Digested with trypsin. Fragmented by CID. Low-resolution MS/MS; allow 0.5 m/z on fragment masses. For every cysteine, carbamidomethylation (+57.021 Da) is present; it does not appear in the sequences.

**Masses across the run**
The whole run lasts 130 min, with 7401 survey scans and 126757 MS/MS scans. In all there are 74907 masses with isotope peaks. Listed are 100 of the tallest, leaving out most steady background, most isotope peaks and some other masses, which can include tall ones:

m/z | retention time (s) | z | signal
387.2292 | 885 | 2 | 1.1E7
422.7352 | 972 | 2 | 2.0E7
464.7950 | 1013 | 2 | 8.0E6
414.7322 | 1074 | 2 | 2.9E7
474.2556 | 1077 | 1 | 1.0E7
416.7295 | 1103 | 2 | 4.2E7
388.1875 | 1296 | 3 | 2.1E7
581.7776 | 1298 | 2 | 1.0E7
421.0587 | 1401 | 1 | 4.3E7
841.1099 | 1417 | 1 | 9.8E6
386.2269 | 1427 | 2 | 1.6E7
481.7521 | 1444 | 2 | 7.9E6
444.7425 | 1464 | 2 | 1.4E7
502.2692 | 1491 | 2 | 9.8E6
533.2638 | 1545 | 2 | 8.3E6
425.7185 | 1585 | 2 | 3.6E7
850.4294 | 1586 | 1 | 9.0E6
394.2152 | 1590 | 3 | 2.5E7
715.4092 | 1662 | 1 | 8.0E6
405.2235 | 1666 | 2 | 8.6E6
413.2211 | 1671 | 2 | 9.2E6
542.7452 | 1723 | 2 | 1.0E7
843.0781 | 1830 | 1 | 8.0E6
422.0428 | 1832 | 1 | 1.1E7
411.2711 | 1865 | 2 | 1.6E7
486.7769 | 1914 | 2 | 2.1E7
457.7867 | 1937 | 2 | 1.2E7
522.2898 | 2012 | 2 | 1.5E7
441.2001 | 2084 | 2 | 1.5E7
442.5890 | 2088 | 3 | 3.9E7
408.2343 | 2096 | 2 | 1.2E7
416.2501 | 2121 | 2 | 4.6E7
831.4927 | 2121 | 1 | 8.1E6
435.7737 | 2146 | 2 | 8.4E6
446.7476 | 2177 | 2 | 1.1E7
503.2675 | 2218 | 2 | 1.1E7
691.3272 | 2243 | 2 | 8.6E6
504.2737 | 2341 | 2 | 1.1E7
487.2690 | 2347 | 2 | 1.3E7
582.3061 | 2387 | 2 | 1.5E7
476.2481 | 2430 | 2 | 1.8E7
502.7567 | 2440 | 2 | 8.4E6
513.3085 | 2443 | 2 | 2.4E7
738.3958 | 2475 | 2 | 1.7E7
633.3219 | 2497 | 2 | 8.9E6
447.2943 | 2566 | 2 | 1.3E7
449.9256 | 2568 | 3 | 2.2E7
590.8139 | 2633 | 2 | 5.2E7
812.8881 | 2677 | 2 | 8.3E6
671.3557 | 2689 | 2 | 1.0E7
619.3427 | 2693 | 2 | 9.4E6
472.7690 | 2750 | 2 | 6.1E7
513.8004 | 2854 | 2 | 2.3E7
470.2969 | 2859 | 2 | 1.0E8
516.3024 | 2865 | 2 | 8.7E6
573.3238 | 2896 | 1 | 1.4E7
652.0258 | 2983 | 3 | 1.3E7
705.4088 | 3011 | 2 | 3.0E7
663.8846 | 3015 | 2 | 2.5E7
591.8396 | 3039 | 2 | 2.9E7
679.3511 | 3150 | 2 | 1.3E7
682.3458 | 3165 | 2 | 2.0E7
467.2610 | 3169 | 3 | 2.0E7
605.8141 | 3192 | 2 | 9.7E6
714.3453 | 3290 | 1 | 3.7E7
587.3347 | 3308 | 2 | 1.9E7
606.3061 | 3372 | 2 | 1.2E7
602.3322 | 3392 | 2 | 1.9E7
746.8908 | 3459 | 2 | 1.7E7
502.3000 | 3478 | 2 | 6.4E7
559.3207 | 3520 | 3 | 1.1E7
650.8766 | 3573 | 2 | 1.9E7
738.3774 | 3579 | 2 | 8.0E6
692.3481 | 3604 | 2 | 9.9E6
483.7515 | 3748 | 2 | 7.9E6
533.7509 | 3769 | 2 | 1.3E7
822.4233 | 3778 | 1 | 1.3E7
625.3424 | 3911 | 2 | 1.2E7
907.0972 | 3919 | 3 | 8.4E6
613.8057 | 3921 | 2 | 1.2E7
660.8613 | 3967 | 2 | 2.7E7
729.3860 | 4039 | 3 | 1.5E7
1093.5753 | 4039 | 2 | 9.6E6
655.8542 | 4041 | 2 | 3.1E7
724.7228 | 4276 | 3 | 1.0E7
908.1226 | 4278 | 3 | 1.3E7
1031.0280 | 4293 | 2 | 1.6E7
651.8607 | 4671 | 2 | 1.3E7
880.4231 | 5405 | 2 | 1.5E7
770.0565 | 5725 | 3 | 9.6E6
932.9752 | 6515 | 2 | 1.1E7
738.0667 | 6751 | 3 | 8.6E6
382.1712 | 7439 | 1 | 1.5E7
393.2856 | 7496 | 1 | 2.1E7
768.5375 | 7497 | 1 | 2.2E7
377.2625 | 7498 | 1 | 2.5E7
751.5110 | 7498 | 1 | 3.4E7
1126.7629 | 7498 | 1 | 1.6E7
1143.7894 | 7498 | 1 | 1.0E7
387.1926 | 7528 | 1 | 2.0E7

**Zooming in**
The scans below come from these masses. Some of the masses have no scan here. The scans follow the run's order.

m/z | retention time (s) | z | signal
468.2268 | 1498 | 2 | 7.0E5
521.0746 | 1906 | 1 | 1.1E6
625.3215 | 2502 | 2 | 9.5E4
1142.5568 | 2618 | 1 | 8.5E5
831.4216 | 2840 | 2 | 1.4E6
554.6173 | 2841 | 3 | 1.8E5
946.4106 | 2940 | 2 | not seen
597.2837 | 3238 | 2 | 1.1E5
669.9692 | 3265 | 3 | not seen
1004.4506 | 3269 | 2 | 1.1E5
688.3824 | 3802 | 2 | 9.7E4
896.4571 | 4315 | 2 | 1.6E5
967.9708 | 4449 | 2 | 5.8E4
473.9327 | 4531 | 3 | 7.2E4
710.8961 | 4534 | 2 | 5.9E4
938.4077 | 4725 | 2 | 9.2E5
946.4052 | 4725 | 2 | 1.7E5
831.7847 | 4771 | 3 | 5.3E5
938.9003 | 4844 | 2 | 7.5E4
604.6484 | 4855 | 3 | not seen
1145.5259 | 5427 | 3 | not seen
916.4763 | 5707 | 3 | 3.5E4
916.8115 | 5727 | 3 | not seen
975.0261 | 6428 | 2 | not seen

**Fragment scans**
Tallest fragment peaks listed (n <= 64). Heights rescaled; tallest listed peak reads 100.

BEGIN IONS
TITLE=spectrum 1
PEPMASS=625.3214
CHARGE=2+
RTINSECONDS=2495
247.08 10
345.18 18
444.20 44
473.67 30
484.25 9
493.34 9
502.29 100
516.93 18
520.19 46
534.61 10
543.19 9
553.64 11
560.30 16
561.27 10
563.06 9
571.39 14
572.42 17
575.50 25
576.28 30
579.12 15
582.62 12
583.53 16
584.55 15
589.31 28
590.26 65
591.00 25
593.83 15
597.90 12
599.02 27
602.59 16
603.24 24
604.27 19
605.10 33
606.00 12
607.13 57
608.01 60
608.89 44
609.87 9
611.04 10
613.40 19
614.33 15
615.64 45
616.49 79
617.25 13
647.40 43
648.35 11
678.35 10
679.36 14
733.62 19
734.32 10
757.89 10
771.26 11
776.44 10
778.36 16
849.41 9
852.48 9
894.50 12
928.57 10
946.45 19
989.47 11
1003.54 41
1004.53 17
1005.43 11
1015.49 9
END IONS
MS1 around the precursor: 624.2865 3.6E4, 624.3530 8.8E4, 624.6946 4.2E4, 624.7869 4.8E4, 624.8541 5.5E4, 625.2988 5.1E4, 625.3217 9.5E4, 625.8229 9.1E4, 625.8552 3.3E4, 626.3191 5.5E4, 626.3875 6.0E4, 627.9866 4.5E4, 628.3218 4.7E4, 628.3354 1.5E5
Matched peaks: 502.29 is y10++ | 616.49 is parent-H2O++ | 444.20 is a5 | 647.40 is y6 | 1003.54 is y10 | 576.28 is y11++ | 603.24 is b6 | 946.45 is y9 | 345.18 is y3 | 778.36 is y7 | 560.30 is y5 | 648.35 is y6 isotope | 247.08 is b2 | 849.41 is y8
Potential peptides:
  VFGPAMSTNVAR (confident)

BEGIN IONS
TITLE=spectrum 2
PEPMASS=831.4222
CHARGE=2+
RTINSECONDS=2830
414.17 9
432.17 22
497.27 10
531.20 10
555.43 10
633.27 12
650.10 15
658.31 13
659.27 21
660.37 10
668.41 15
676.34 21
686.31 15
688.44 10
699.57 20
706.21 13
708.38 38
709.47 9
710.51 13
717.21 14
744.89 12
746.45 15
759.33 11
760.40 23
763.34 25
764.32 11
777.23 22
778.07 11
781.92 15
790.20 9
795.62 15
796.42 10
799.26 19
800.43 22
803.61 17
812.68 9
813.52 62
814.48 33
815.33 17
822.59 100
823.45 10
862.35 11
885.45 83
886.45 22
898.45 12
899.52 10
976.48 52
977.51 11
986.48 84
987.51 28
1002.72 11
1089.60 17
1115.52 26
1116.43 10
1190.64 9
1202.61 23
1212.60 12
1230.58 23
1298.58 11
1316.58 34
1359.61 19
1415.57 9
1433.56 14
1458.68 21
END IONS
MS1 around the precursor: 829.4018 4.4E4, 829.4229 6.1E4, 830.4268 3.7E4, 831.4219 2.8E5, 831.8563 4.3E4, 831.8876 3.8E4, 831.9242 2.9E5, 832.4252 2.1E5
Matched peaks: 822.59 is parent-H2O++ | 986.48 is y9 | 885.45 is y8 | 708.38 is y13++ | 1316.58 is y12 | 987.51 is y9 isotope | 1115.52 is y10 | 760.40 is b7-NH3 | 1202.61 is y11 | 1230.58 is b11 | 886.45 is y8 isotope | 432.17 is y4 | 777.23 is b7 | 1458.68 is b13 | 676.34 is b6 | 659.27 is b6-NH3 | 1359.61 is b12 | 658.31 is b6-H2O | 1212.60 is b11-H2O | 778.07 is b7 isotope | 759.33 is b7-H2O | 1298.58 is y12-H2O | 531.20 is y5 | 1116.43 is y10 isotope | 660.37 is y6 | 414.17 is y4-H2O | 1415.57 is y13
Potential peptides:
  FVVNSETPQEVEVGK (confident)

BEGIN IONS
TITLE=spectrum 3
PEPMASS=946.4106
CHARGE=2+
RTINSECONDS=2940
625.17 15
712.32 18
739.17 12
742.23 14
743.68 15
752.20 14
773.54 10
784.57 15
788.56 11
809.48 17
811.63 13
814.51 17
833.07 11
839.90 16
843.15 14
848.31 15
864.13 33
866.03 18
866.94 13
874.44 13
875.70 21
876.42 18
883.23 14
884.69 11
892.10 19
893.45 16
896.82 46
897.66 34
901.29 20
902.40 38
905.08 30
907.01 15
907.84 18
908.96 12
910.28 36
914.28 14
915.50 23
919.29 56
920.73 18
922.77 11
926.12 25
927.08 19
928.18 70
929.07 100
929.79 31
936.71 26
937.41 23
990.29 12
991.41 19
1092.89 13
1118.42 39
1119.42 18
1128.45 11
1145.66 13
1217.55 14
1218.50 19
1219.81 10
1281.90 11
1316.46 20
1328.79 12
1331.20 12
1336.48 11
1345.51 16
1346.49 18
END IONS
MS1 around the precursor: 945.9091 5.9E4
Matched peaks: 1118.42 is y9 | 901.29 is b8 | 866.03 is y15++ | 712.32 is y6 | 1119.42 is y9 isotope | 1345.51 is y11 | 625.17 is y5 | 1217.55 is y10 | 990.29 is y8 | 773.54 is b7
Potential peptides:
  CSQGLQVQDYSGNFCK as its M+1 isotope (confident)

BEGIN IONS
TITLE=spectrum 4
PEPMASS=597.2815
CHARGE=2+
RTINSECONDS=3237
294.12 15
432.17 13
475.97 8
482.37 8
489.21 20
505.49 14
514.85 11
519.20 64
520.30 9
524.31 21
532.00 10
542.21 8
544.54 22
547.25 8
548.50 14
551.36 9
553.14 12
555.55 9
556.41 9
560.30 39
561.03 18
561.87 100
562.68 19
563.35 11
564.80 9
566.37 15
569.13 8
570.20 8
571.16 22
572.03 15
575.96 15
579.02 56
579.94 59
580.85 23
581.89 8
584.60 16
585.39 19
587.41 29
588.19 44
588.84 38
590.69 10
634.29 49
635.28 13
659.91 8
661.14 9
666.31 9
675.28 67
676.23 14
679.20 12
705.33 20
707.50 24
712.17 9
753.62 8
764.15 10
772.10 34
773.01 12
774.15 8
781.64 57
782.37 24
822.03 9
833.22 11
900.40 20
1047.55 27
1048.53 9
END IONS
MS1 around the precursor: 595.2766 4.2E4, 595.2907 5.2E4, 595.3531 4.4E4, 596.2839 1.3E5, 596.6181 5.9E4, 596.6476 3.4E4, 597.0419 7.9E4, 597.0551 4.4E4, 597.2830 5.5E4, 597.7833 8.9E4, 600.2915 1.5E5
Matched peaks: 675.28 is b8 | 519.20 is y4 | 634.29 is y5 | 588.19 is parent-H2O++ | 560.30 is b7 | 1047.55 is b11 | 489.21 is b6 | 900.40 is b10 | 705.33 is y6 | 294.12 is y2 | 676.23 is b8 isotope | 635.28 is y5 isotope | 833.22 is y8 | 520.30 is y4 isotope | 1048.53 is b11 isotope | 542.21 is b7-H2O
Potential peptides:
  FGGVGAADPQFQ (confident)

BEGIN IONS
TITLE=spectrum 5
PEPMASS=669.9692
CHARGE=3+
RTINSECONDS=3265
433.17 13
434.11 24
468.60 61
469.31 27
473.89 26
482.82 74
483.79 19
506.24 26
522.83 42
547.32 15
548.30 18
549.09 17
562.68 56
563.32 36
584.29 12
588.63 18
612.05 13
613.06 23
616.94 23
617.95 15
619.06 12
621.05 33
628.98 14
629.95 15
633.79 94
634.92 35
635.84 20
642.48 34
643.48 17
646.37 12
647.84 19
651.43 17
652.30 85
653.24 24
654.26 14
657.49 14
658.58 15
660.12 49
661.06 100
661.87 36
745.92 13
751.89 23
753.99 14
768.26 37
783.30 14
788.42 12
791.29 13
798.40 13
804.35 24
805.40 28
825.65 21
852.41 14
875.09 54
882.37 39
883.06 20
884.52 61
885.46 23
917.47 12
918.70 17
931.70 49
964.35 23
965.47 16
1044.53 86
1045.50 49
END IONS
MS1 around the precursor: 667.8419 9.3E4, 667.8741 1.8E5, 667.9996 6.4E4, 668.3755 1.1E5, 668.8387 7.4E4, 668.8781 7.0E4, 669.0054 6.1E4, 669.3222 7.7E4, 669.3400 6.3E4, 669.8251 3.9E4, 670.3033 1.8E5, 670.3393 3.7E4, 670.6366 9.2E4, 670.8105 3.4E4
Matched peaks: 1044.53 is y8 | 482.82 is b8++ | 884.52 is y7 | 562.68 is b9++ | 875.09 is b14++ | 1045.50 is y8 isotope | 931.70 is b15++ | 522.83 is y8++ | 882.37 is y14++ | 768.26 is b6 | 621.05 is y10++ | 506.24 is y4 | 751.89 is b12++ | 964.35 is b8 | 885.46 is y7 isotope | 651.43 is y5-H2O | 965.47 is b8 isotope | 433.17 is b7++
Potential peptides:
  DEPHECPVCSQYFVLK (confident)

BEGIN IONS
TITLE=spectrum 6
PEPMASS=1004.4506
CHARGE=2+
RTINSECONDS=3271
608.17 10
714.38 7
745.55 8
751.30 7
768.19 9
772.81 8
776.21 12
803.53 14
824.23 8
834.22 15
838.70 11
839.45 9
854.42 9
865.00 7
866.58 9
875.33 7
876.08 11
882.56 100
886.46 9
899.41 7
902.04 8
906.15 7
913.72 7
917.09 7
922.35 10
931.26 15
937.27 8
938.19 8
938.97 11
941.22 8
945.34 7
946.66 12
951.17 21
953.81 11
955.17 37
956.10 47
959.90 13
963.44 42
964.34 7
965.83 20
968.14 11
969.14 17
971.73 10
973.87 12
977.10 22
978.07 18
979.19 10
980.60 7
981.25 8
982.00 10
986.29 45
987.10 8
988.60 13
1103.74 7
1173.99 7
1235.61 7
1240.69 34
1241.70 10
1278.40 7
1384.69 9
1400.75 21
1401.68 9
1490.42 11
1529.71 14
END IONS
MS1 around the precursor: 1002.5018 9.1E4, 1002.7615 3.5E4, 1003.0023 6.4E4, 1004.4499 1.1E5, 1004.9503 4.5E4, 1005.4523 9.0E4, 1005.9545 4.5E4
Matched peaks: 882.56 is y14++ | 1240.69 is y10 | 1400.75 is y11 | 834.22 is y13++ | 1529.71 is y12 | 608.17 is b5 | 1241.70 is y10 isotope | 768.19 is b6 | 1401.68 is y11 isotope | 751.30 is b6-NH3
Potential peptides:
  DEPHECPVCSQYFVLK (confident)

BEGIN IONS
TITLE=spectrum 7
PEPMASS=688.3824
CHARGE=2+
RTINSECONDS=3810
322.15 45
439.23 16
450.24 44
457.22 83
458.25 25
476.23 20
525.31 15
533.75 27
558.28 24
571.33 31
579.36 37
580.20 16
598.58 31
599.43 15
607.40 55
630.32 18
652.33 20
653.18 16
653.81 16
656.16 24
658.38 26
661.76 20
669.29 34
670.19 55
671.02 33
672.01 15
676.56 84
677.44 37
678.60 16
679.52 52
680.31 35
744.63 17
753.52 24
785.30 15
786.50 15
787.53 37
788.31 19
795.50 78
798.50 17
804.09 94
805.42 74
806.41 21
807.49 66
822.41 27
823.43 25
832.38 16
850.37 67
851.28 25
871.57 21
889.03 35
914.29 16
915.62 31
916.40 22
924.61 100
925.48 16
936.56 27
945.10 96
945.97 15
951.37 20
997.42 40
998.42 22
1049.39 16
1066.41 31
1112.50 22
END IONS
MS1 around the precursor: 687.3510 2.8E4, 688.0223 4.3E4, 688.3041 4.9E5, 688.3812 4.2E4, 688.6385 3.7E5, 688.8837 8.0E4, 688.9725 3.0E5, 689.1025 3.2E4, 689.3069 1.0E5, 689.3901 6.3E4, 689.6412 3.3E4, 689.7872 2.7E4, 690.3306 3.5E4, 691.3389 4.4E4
Matched peaks: 805.42 is y7 | 679.52 is parent-H2O++ | 571.33 is y5 or b5 | 658.38 is y6 | 806.41 is y7 isotope
Potential peptides:
  IETNIFSPVLSR (probable)

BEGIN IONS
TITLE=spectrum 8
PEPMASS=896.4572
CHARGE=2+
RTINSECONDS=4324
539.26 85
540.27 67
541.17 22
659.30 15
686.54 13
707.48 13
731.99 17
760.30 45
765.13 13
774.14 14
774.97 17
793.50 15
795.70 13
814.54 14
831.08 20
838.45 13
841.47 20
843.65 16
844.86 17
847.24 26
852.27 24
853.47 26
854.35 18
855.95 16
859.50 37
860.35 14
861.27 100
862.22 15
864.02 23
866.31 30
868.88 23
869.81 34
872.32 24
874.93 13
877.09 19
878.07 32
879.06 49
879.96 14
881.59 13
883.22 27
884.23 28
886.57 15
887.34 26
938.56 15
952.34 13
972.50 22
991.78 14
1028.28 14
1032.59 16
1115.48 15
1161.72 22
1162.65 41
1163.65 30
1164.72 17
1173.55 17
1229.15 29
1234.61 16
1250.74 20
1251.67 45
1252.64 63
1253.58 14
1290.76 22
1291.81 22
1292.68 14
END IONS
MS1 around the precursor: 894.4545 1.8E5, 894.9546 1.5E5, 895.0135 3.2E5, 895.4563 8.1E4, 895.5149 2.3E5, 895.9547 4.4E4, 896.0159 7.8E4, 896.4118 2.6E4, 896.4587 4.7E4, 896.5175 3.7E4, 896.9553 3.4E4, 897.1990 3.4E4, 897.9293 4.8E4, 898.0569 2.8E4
Matched peaks: 760.30 is y7 | 859.50 is y8 | 887.34 is parent-H2O++ | 972.50 is y9 | 1032.59 is b11 | 659.30 is y6 | 1115.48 is b12-H2O | 860.35 is y8 isotope
Potential peptides:
  SSTDAASSLLVTALNEGR (probable)

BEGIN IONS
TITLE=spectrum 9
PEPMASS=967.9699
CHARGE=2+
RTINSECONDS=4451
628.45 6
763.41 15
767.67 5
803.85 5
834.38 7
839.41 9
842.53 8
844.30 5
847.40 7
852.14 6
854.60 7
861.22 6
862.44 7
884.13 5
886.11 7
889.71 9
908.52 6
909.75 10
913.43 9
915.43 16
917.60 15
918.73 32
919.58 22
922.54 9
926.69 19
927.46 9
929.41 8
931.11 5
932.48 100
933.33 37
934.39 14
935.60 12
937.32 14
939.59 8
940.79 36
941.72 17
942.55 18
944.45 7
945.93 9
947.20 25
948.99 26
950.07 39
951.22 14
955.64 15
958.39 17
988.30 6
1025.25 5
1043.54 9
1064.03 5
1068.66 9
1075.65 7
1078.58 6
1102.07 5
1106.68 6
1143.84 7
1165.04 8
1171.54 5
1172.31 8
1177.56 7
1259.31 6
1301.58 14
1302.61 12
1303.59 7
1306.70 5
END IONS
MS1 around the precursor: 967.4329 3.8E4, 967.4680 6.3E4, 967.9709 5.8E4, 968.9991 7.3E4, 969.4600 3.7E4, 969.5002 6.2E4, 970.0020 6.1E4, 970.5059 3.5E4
Matched peaks: 958.39 is parent-H2O++ | 763.41 is y7 | 1301.58 is y13 | 1302.61 is y13 isotope | 929.41 is y9-H2O | 834.38 is y8 | 1075.65 is y11 | 1171.54 is b12
Potential peptides:
  GMVETDPEGALAGFDAVVR as its M+1 isotope (possible)

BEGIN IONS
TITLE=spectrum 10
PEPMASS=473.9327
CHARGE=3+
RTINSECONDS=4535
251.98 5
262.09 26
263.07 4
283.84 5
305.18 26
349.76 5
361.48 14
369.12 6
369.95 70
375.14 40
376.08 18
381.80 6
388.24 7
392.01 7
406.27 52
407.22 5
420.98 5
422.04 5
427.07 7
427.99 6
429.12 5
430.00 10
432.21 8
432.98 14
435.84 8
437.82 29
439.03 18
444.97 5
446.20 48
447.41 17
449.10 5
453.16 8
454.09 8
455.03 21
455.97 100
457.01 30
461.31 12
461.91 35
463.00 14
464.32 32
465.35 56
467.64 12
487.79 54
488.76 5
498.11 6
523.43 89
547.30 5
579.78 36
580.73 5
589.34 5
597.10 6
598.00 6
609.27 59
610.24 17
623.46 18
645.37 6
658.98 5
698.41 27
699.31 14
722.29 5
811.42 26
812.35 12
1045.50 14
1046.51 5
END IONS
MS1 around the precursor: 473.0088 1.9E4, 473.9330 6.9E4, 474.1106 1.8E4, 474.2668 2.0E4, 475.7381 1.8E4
Matched peaks: 523.43 is b10++ | 609.27 is y5 | 487.79 is b9++ | 406.27 is b8++ | 446.20 is y4 | 375.14 is y3 | 579.78 is b11++ | 461.91 is y8++ | 698.41 is b7 | 262.09 is y2 | 811.42 is b8 | 305.18 is y5++ | 623.46 is b12++ | 610.24 is y5 isotope | 1045.50 is b10 | 699.31 is b7 isotope | 361.48 is y6++ | 812.35 is b8 isotope | 453.16 is y8-NH3++ or y8-H2O++ | 427.07 is b4 | 498.11 is b5 | 589.34 is y11++ | 722.29 is y6 | 349.76 is b7++ | 1046.51 is b10 isotope
Potential peptides:
  LEALAAELYALSR (confident)

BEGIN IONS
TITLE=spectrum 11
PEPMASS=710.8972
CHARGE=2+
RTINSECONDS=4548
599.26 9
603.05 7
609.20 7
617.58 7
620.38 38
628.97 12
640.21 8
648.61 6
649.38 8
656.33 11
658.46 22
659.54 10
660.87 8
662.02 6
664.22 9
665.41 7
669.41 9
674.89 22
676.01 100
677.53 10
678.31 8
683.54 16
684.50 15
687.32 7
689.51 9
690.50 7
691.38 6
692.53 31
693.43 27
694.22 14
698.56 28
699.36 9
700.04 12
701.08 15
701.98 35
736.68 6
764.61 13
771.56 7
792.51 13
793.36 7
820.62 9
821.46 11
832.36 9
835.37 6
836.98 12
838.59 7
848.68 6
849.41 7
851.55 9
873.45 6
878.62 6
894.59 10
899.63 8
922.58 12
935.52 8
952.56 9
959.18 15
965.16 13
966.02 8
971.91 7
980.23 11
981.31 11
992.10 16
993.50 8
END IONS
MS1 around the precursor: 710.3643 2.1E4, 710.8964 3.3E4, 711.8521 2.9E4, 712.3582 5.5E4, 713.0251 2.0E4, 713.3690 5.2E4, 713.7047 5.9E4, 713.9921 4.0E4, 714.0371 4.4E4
Matched peaks: 922.58 is y8 | 851.55 is y7 | 993.50 is y9 | 609.20 is y5
Potential peptides:
  LEALAAELYALSR as its M+1 isotope (possible)

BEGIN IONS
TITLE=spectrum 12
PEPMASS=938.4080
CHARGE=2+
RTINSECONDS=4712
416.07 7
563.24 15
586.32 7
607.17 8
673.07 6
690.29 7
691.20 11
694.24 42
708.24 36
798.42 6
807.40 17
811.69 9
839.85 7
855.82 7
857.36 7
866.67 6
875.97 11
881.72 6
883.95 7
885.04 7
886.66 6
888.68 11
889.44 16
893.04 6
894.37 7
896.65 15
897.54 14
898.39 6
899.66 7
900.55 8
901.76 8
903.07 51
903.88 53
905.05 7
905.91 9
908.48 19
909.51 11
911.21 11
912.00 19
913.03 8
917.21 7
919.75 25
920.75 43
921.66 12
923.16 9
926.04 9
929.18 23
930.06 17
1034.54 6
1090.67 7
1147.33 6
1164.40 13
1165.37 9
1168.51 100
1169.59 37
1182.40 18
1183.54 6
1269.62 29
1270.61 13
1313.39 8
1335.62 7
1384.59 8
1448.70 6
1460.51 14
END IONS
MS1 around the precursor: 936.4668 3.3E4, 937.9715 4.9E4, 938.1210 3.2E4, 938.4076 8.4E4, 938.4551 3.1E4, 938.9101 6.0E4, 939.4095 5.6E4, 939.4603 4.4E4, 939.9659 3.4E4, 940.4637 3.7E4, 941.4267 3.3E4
Matched peaks: 1168.51 is y10 | 694.24 is y6 | 1169.59 is y10 isotope | 708.24 is b6 | 1269.62 is y11 | 929.18 is parent-H2O++ | 908.48 is y8 | 1182.40 is b10 | 807.40 is y7 | 563.24 is y5 | 1460.51 is b12 | 1164.40 is b10-H2O | 1270.61 is y11 isotope | 691.20 is b6-NH3 | 909.51 is y8 isotope | 1165.37 is b10-H2O isotope | 1313.39 is b11 | 1384.59 is y12 | 607.17 is b5 | 416.07 is y4 | 690.29 is b6-H2O | 1183.54 is b10 isotope | 798.42 is y14-H2O++
Potential peptides:
  DFDNDTPYTIMFGPDK (confident)

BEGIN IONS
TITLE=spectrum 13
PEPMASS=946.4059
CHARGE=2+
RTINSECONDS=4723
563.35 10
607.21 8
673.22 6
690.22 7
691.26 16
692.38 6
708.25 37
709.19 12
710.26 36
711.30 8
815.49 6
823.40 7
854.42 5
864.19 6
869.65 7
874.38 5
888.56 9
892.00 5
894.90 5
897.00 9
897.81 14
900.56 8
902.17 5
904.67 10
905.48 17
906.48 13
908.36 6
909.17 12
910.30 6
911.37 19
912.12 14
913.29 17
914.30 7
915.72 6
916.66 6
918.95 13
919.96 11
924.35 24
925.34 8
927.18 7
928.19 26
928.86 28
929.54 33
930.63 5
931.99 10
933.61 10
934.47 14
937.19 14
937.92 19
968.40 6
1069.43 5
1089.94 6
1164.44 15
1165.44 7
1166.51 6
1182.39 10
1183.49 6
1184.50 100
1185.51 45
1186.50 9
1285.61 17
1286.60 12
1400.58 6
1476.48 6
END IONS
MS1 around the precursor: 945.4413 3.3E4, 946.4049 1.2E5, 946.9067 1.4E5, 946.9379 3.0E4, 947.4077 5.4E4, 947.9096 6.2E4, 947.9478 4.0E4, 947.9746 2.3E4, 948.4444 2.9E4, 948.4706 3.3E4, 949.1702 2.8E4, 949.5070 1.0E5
Relative to scan 12, the neutral mass is about 16.00 Da heavier. The peaks in common include that scan's b5, b6, b10 and y5. Shifted by that mass: that scan's b12 to 1476.48, y6 to 710.26, y7 to 823.40, y8 to 924.35, y10 to 1184.50.
Matched peaks: 1184.50 is y10 | 1185.51 is y10 isotope | 708.25 is b6 | 710.26 is y6 | 924.35 is y8 | 1285.61 is y11 | 691.26 is b6-NH3 | 1164.44 is b10-H2O | 937.19 is parent-H2O++ | 1286.60 is y11 isotope | 709.19 is b6 isotope | 563.35 is y5 | 1182.39 is b10 | 711.30 is y6 isotope | 925.34 is y8 isotope | 607.21 is b5 | 823.40 is y7 | 690.22 is b6-H2O | 815.49 is y14++ | 1183.49 is b10 isotope | 692.38 is b6-NH3 isotope | 1400.58 is y12 | 1476.48 is b12 | 968.40 is b8
Potential peptides:
  DFDNDTPYTIM(+15.99)FGPDK (confident)

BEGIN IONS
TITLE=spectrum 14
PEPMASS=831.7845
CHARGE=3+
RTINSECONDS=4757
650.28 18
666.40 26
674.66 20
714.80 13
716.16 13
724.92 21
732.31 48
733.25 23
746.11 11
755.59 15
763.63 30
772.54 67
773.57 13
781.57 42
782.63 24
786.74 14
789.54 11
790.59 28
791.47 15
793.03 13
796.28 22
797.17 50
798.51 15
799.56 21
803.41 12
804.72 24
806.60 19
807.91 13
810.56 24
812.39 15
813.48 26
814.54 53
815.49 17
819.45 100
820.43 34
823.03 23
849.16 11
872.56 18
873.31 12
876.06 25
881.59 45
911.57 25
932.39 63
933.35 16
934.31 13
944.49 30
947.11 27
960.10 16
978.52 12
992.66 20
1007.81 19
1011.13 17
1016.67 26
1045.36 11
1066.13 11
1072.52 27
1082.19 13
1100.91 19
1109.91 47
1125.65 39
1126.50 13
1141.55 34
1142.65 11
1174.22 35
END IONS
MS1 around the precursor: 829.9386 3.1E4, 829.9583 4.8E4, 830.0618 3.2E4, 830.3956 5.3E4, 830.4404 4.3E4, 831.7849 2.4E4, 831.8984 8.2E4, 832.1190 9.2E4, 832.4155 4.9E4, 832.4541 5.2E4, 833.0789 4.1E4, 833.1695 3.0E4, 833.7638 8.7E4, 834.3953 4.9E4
Matched peaks: 819.45 is y7 | 932.39 is y8 | 732.31 is y6 | 1109.91 is y20++ or b20++ | 881.59 is b16++ | 781.57 is b14++ | 820.43 is y7 isotope | 1016.67 is y18++ | 733.25 is y6 isotope | 724.92 is b13++ | 674.66 is b12++ | 960.10 is y17++ | 933.35 is y8 isotope | 1066.13 is y19++ | 1045.36 is y9 or b9-NH3
Potential peptides:
  FQSVISFRPTLATILSPEVMEK (confident)

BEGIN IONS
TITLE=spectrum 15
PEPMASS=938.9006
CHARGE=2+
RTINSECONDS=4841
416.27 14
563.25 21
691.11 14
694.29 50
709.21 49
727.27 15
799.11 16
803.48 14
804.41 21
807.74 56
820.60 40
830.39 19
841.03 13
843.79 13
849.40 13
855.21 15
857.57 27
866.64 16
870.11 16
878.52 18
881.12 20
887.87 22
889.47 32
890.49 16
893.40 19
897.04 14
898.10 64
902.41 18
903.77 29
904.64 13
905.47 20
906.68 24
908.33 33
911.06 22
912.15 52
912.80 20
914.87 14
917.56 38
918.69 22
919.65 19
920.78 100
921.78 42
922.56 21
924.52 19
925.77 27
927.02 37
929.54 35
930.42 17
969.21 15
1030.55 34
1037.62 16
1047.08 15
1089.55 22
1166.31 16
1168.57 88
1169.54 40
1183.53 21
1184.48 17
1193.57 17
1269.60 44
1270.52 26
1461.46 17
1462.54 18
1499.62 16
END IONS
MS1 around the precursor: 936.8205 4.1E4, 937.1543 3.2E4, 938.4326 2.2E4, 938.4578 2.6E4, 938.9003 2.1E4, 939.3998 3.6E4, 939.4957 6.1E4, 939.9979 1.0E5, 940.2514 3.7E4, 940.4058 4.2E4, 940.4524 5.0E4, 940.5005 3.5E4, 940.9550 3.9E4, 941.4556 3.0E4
Relative to scan 12, the neutral mass is about 0.99 Da heavier. Shared peaks include that scan's y4, y5, y6, y8, y10 and y11.
Matched peaks: 1168.57 is y10 | 807.74 is y14++ | 694.29 is y6 | 709.21 is b6 | 1269.60 is y11 | 1169.54 is y10 isotope | 929.54 is parent-H2O++ | 908.33 is y8 | 1270.52 is y11 isotope | 563.25 is y5 | 1183.53 is b10 | 1462.54 is b12 isotope | 1461.46 is b12 | 1184.48 is b10 isotope | 1499.62 is y13 | 969.21 is b8 | 691.11 is b6-H2O | 416.27 is y4
Potential peptides:
  DFDN(+0.98)DTPYTIMFGPDK (probable)

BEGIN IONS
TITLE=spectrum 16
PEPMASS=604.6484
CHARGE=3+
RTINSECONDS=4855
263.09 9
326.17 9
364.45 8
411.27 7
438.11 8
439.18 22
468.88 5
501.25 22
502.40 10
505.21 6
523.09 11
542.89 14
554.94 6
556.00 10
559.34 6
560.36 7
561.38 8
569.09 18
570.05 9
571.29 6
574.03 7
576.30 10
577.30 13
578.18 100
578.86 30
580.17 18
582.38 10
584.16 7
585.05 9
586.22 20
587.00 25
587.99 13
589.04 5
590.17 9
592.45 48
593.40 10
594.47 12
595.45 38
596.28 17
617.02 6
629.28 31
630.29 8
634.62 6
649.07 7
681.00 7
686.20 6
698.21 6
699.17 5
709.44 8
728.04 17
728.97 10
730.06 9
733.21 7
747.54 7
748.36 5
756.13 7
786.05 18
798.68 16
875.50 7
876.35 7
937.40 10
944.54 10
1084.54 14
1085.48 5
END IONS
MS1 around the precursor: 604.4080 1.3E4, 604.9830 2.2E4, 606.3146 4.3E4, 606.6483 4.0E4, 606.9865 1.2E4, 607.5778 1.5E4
Matched peaks: 592.45 is b11++ | 629.28 is y5 | 501.25 is y4 | 786.05 is y13++ | 580.17 is b6 | 798.68 is b14++ | 1084.54 is b10 | 542.89 is b10++ | 502.40 is y4 isotope | 937.40 is b9 | 630.29 is y5 isotope | 875.50 is y7 | 681.00 is y11++ | 559.34 is y9++ | 617.02 is y10++ | 1085.48 is b10 isotope
Potential peptides:
  AGLPLQDLEFVQFHPT (confident)

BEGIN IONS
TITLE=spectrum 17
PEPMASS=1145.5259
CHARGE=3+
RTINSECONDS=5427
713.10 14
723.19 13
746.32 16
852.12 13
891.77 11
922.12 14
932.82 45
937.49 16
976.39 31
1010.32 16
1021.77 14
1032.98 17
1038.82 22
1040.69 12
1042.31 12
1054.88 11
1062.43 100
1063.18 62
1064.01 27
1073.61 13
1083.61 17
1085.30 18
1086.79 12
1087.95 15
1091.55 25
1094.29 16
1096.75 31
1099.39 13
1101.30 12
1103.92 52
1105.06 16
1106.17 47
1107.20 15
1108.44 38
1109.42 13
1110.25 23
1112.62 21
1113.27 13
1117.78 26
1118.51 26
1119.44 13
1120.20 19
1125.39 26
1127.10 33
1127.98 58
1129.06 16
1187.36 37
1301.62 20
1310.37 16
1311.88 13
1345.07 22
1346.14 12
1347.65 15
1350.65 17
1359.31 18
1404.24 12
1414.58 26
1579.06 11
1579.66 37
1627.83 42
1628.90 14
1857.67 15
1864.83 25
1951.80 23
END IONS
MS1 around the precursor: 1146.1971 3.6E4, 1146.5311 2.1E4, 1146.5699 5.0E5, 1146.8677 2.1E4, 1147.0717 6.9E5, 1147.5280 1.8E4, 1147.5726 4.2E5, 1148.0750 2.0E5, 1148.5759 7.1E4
Matched peaks: 1062.43 is y10 | 1187.36 is b22++ | 1414.58 is b26++ | 1345.07 is y25++ | 746.32 is b7 | 1347.65 is b25-H2O++ | 852.12 is y8 | 723.19 is y7 | 1040.69 is y20++
Potential peptides:
  EATTETLPDFSYIASGAYLENVPIEN(+0.98)GDSSDK (possible)

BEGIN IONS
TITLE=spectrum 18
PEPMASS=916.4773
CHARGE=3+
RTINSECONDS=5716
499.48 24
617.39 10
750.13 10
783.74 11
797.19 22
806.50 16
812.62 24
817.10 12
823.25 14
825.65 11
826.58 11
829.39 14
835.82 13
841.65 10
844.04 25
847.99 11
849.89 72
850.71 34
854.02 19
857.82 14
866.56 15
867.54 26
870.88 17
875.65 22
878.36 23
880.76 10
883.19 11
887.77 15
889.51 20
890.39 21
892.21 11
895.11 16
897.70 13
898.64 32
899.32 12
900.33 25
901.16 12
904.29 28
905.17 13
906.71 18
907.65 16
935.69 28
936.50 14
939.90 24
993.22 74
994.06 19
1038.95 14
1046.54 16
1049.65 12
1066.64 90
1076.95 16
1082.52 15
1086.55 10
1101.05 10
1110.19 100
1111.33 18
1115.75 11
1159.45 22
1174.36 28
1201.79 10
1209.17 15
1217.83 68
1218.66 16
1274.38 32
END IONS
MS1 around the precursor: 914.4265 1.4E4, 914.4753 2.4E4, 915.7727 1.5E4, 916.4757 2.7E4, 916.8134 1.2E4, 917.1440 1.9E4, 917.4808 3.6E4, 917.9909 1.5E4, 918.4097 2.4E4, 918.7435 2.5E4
Matched peaks: 1110.19 is y18++ | 1066.64 is y17++ | 993.22 is y16++ | 849.89 is y21+++ | 1217.83 is y20++ | 1274.38 is y21++ | 1174.36 is y19++ | 935.69 is y15++ | 499.48 is y8++ | 878.36 is b8 | 797.19 is y13++ | 854.02 is y14++
Potential peptides:
  SILSQSFDYNYGDFIPVLRPFLR (confident)

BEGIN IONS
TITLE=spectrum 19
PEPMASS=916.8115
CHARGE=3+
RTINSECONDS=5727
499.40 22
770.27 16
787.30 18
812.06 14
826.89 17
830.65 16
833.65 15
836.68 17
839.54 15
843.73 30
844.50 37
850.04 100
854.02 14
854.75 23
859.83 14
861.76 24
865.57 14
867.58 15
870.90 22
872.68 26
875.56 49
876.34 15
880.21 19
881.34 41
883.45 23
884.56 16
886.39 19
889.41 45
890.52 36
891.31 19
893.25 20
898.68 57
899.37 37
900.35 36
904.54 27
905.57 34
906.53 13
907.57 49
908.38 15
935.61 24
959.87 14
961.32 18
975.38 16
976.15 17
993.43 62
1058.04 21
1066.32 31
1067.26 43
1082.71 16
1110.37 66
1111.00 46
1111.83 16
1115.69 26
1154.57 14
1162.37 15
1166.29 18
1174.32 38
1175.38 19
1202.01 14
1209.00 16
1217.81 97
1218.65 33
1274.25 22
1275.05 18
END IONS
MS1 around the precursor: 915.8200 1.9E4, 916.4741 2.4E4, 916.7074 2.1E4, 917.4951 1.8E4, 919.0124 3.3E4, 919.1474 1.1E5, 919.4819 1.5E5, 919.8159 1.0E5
Matched peaks: 1217.81 is y20++ | 1110.37 is y9 or y18++ | 993.43 is y16++ | 875.56 is b15++ | 1174.32 is y19++ | 1066.32 is y17++ | 935.61 is y15++ | 883.45 is y7-NH3 | 1274.25 is y21++ | 884.56 is y7-NH3 isotope | 812.06 is y20+++ | 854.02 is y14++
Potential peptides:
  SILSQSFDYNYGDFIPVLRPFLR as its M+1 isotope (confident)

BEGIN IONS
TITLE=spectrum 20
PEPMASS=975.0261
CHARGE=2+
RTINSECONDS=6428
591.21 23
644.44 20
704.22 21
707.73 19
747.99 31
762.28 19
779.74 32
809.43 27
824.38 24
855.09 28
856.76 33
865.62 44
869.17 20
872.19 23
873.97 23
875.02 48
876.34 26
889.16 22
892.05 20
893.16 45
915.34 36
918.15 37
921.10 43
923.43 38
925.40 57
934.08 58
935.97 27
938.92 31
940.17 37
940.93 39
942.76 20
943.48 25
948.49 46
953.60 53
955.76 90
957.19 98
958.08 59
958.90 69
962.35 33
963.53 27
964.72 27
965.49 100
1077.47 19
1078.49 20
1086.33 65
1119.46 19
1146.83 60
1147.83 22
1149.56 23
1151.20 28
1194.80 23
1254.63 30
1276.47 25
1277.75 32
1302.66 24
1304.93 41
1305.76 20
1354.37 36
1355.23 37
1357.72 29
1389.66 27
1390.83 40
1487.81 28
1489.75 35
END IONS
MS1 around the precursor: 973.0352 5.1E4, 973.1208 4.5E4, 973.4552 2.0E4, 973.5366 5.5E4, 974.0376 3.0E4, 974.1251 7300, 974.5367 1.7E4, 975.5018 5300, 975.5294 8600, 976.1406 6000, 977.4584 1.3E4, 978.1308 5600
Matched peaks: 965.49 is parent-H2O++ | 1357.72 is b12 | 1389.66 is y12 | 1276.47 is y11 | 591.21 is y5 | 704.22 is y6 | 644.44 is a6 | 1077.47 is y9
Potential peptides:
  VDNMVIQAIFLLDTLDK as its M+1 isotope (unlikely)

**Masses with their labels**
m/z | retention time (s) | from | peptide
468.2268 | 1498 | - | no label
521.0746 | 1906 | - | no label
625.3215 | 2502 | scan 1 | VFGPAMSTNVAR
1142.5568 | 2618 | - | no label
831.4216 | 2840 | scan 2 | FVVNSETPQEVEVGK
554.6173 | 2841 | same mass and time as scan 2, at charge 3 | FVVNSETPQEVEVGK
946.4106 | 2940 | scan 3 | CSQGLQVQDYSGNFCK as its M+1 isotope
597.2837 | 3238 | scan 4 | FGGVGAADPQFQ
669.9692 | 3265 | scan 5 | DEPHECPVCSQYFVLK
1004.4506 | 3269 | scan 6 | DEPHECPVCSQYFVLK
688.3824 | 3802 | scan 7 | IETNIFSPVLSR
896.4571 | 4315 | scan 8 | SSTDAASSLLVTALNEGR
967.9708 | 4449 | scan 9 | GMVETDPEGALAGFDAVVR as its M+1 isotope (uncertain)
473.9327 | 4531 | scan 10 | LEALAAELYALSR
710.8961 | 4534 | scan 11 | LEALAAELYALSR as its M+1 isotope (uncertain)
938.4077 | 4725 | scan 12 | DFDNDTPYTIMFGPDK
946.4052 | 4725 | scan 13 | DFDNDTPYTIM(+15.99)FGPDK
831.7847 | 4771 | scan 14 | FQSVISFRPTLATILSPEVMEK
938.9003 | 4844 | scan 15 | DFDN(+0.98)DTPYTIMFGPDK
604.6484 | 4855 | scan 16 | AGLPLQDLEFVQFHPT
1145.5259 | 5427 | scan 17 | EATTETLPDFSYIASGAYLENVPIEN(+0.98)GDSSDK (uncertain)
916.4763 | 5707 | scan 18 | SILSQSFDYNYGDFIPVLRPFLR
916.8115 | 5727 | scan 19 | SILSQSFDYNYGDFIPVLRPFLR as its M+1 isotope
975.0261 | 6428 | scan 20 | VDNMVIQAIFLLDTLDK as its M+1 isotope (only a guess)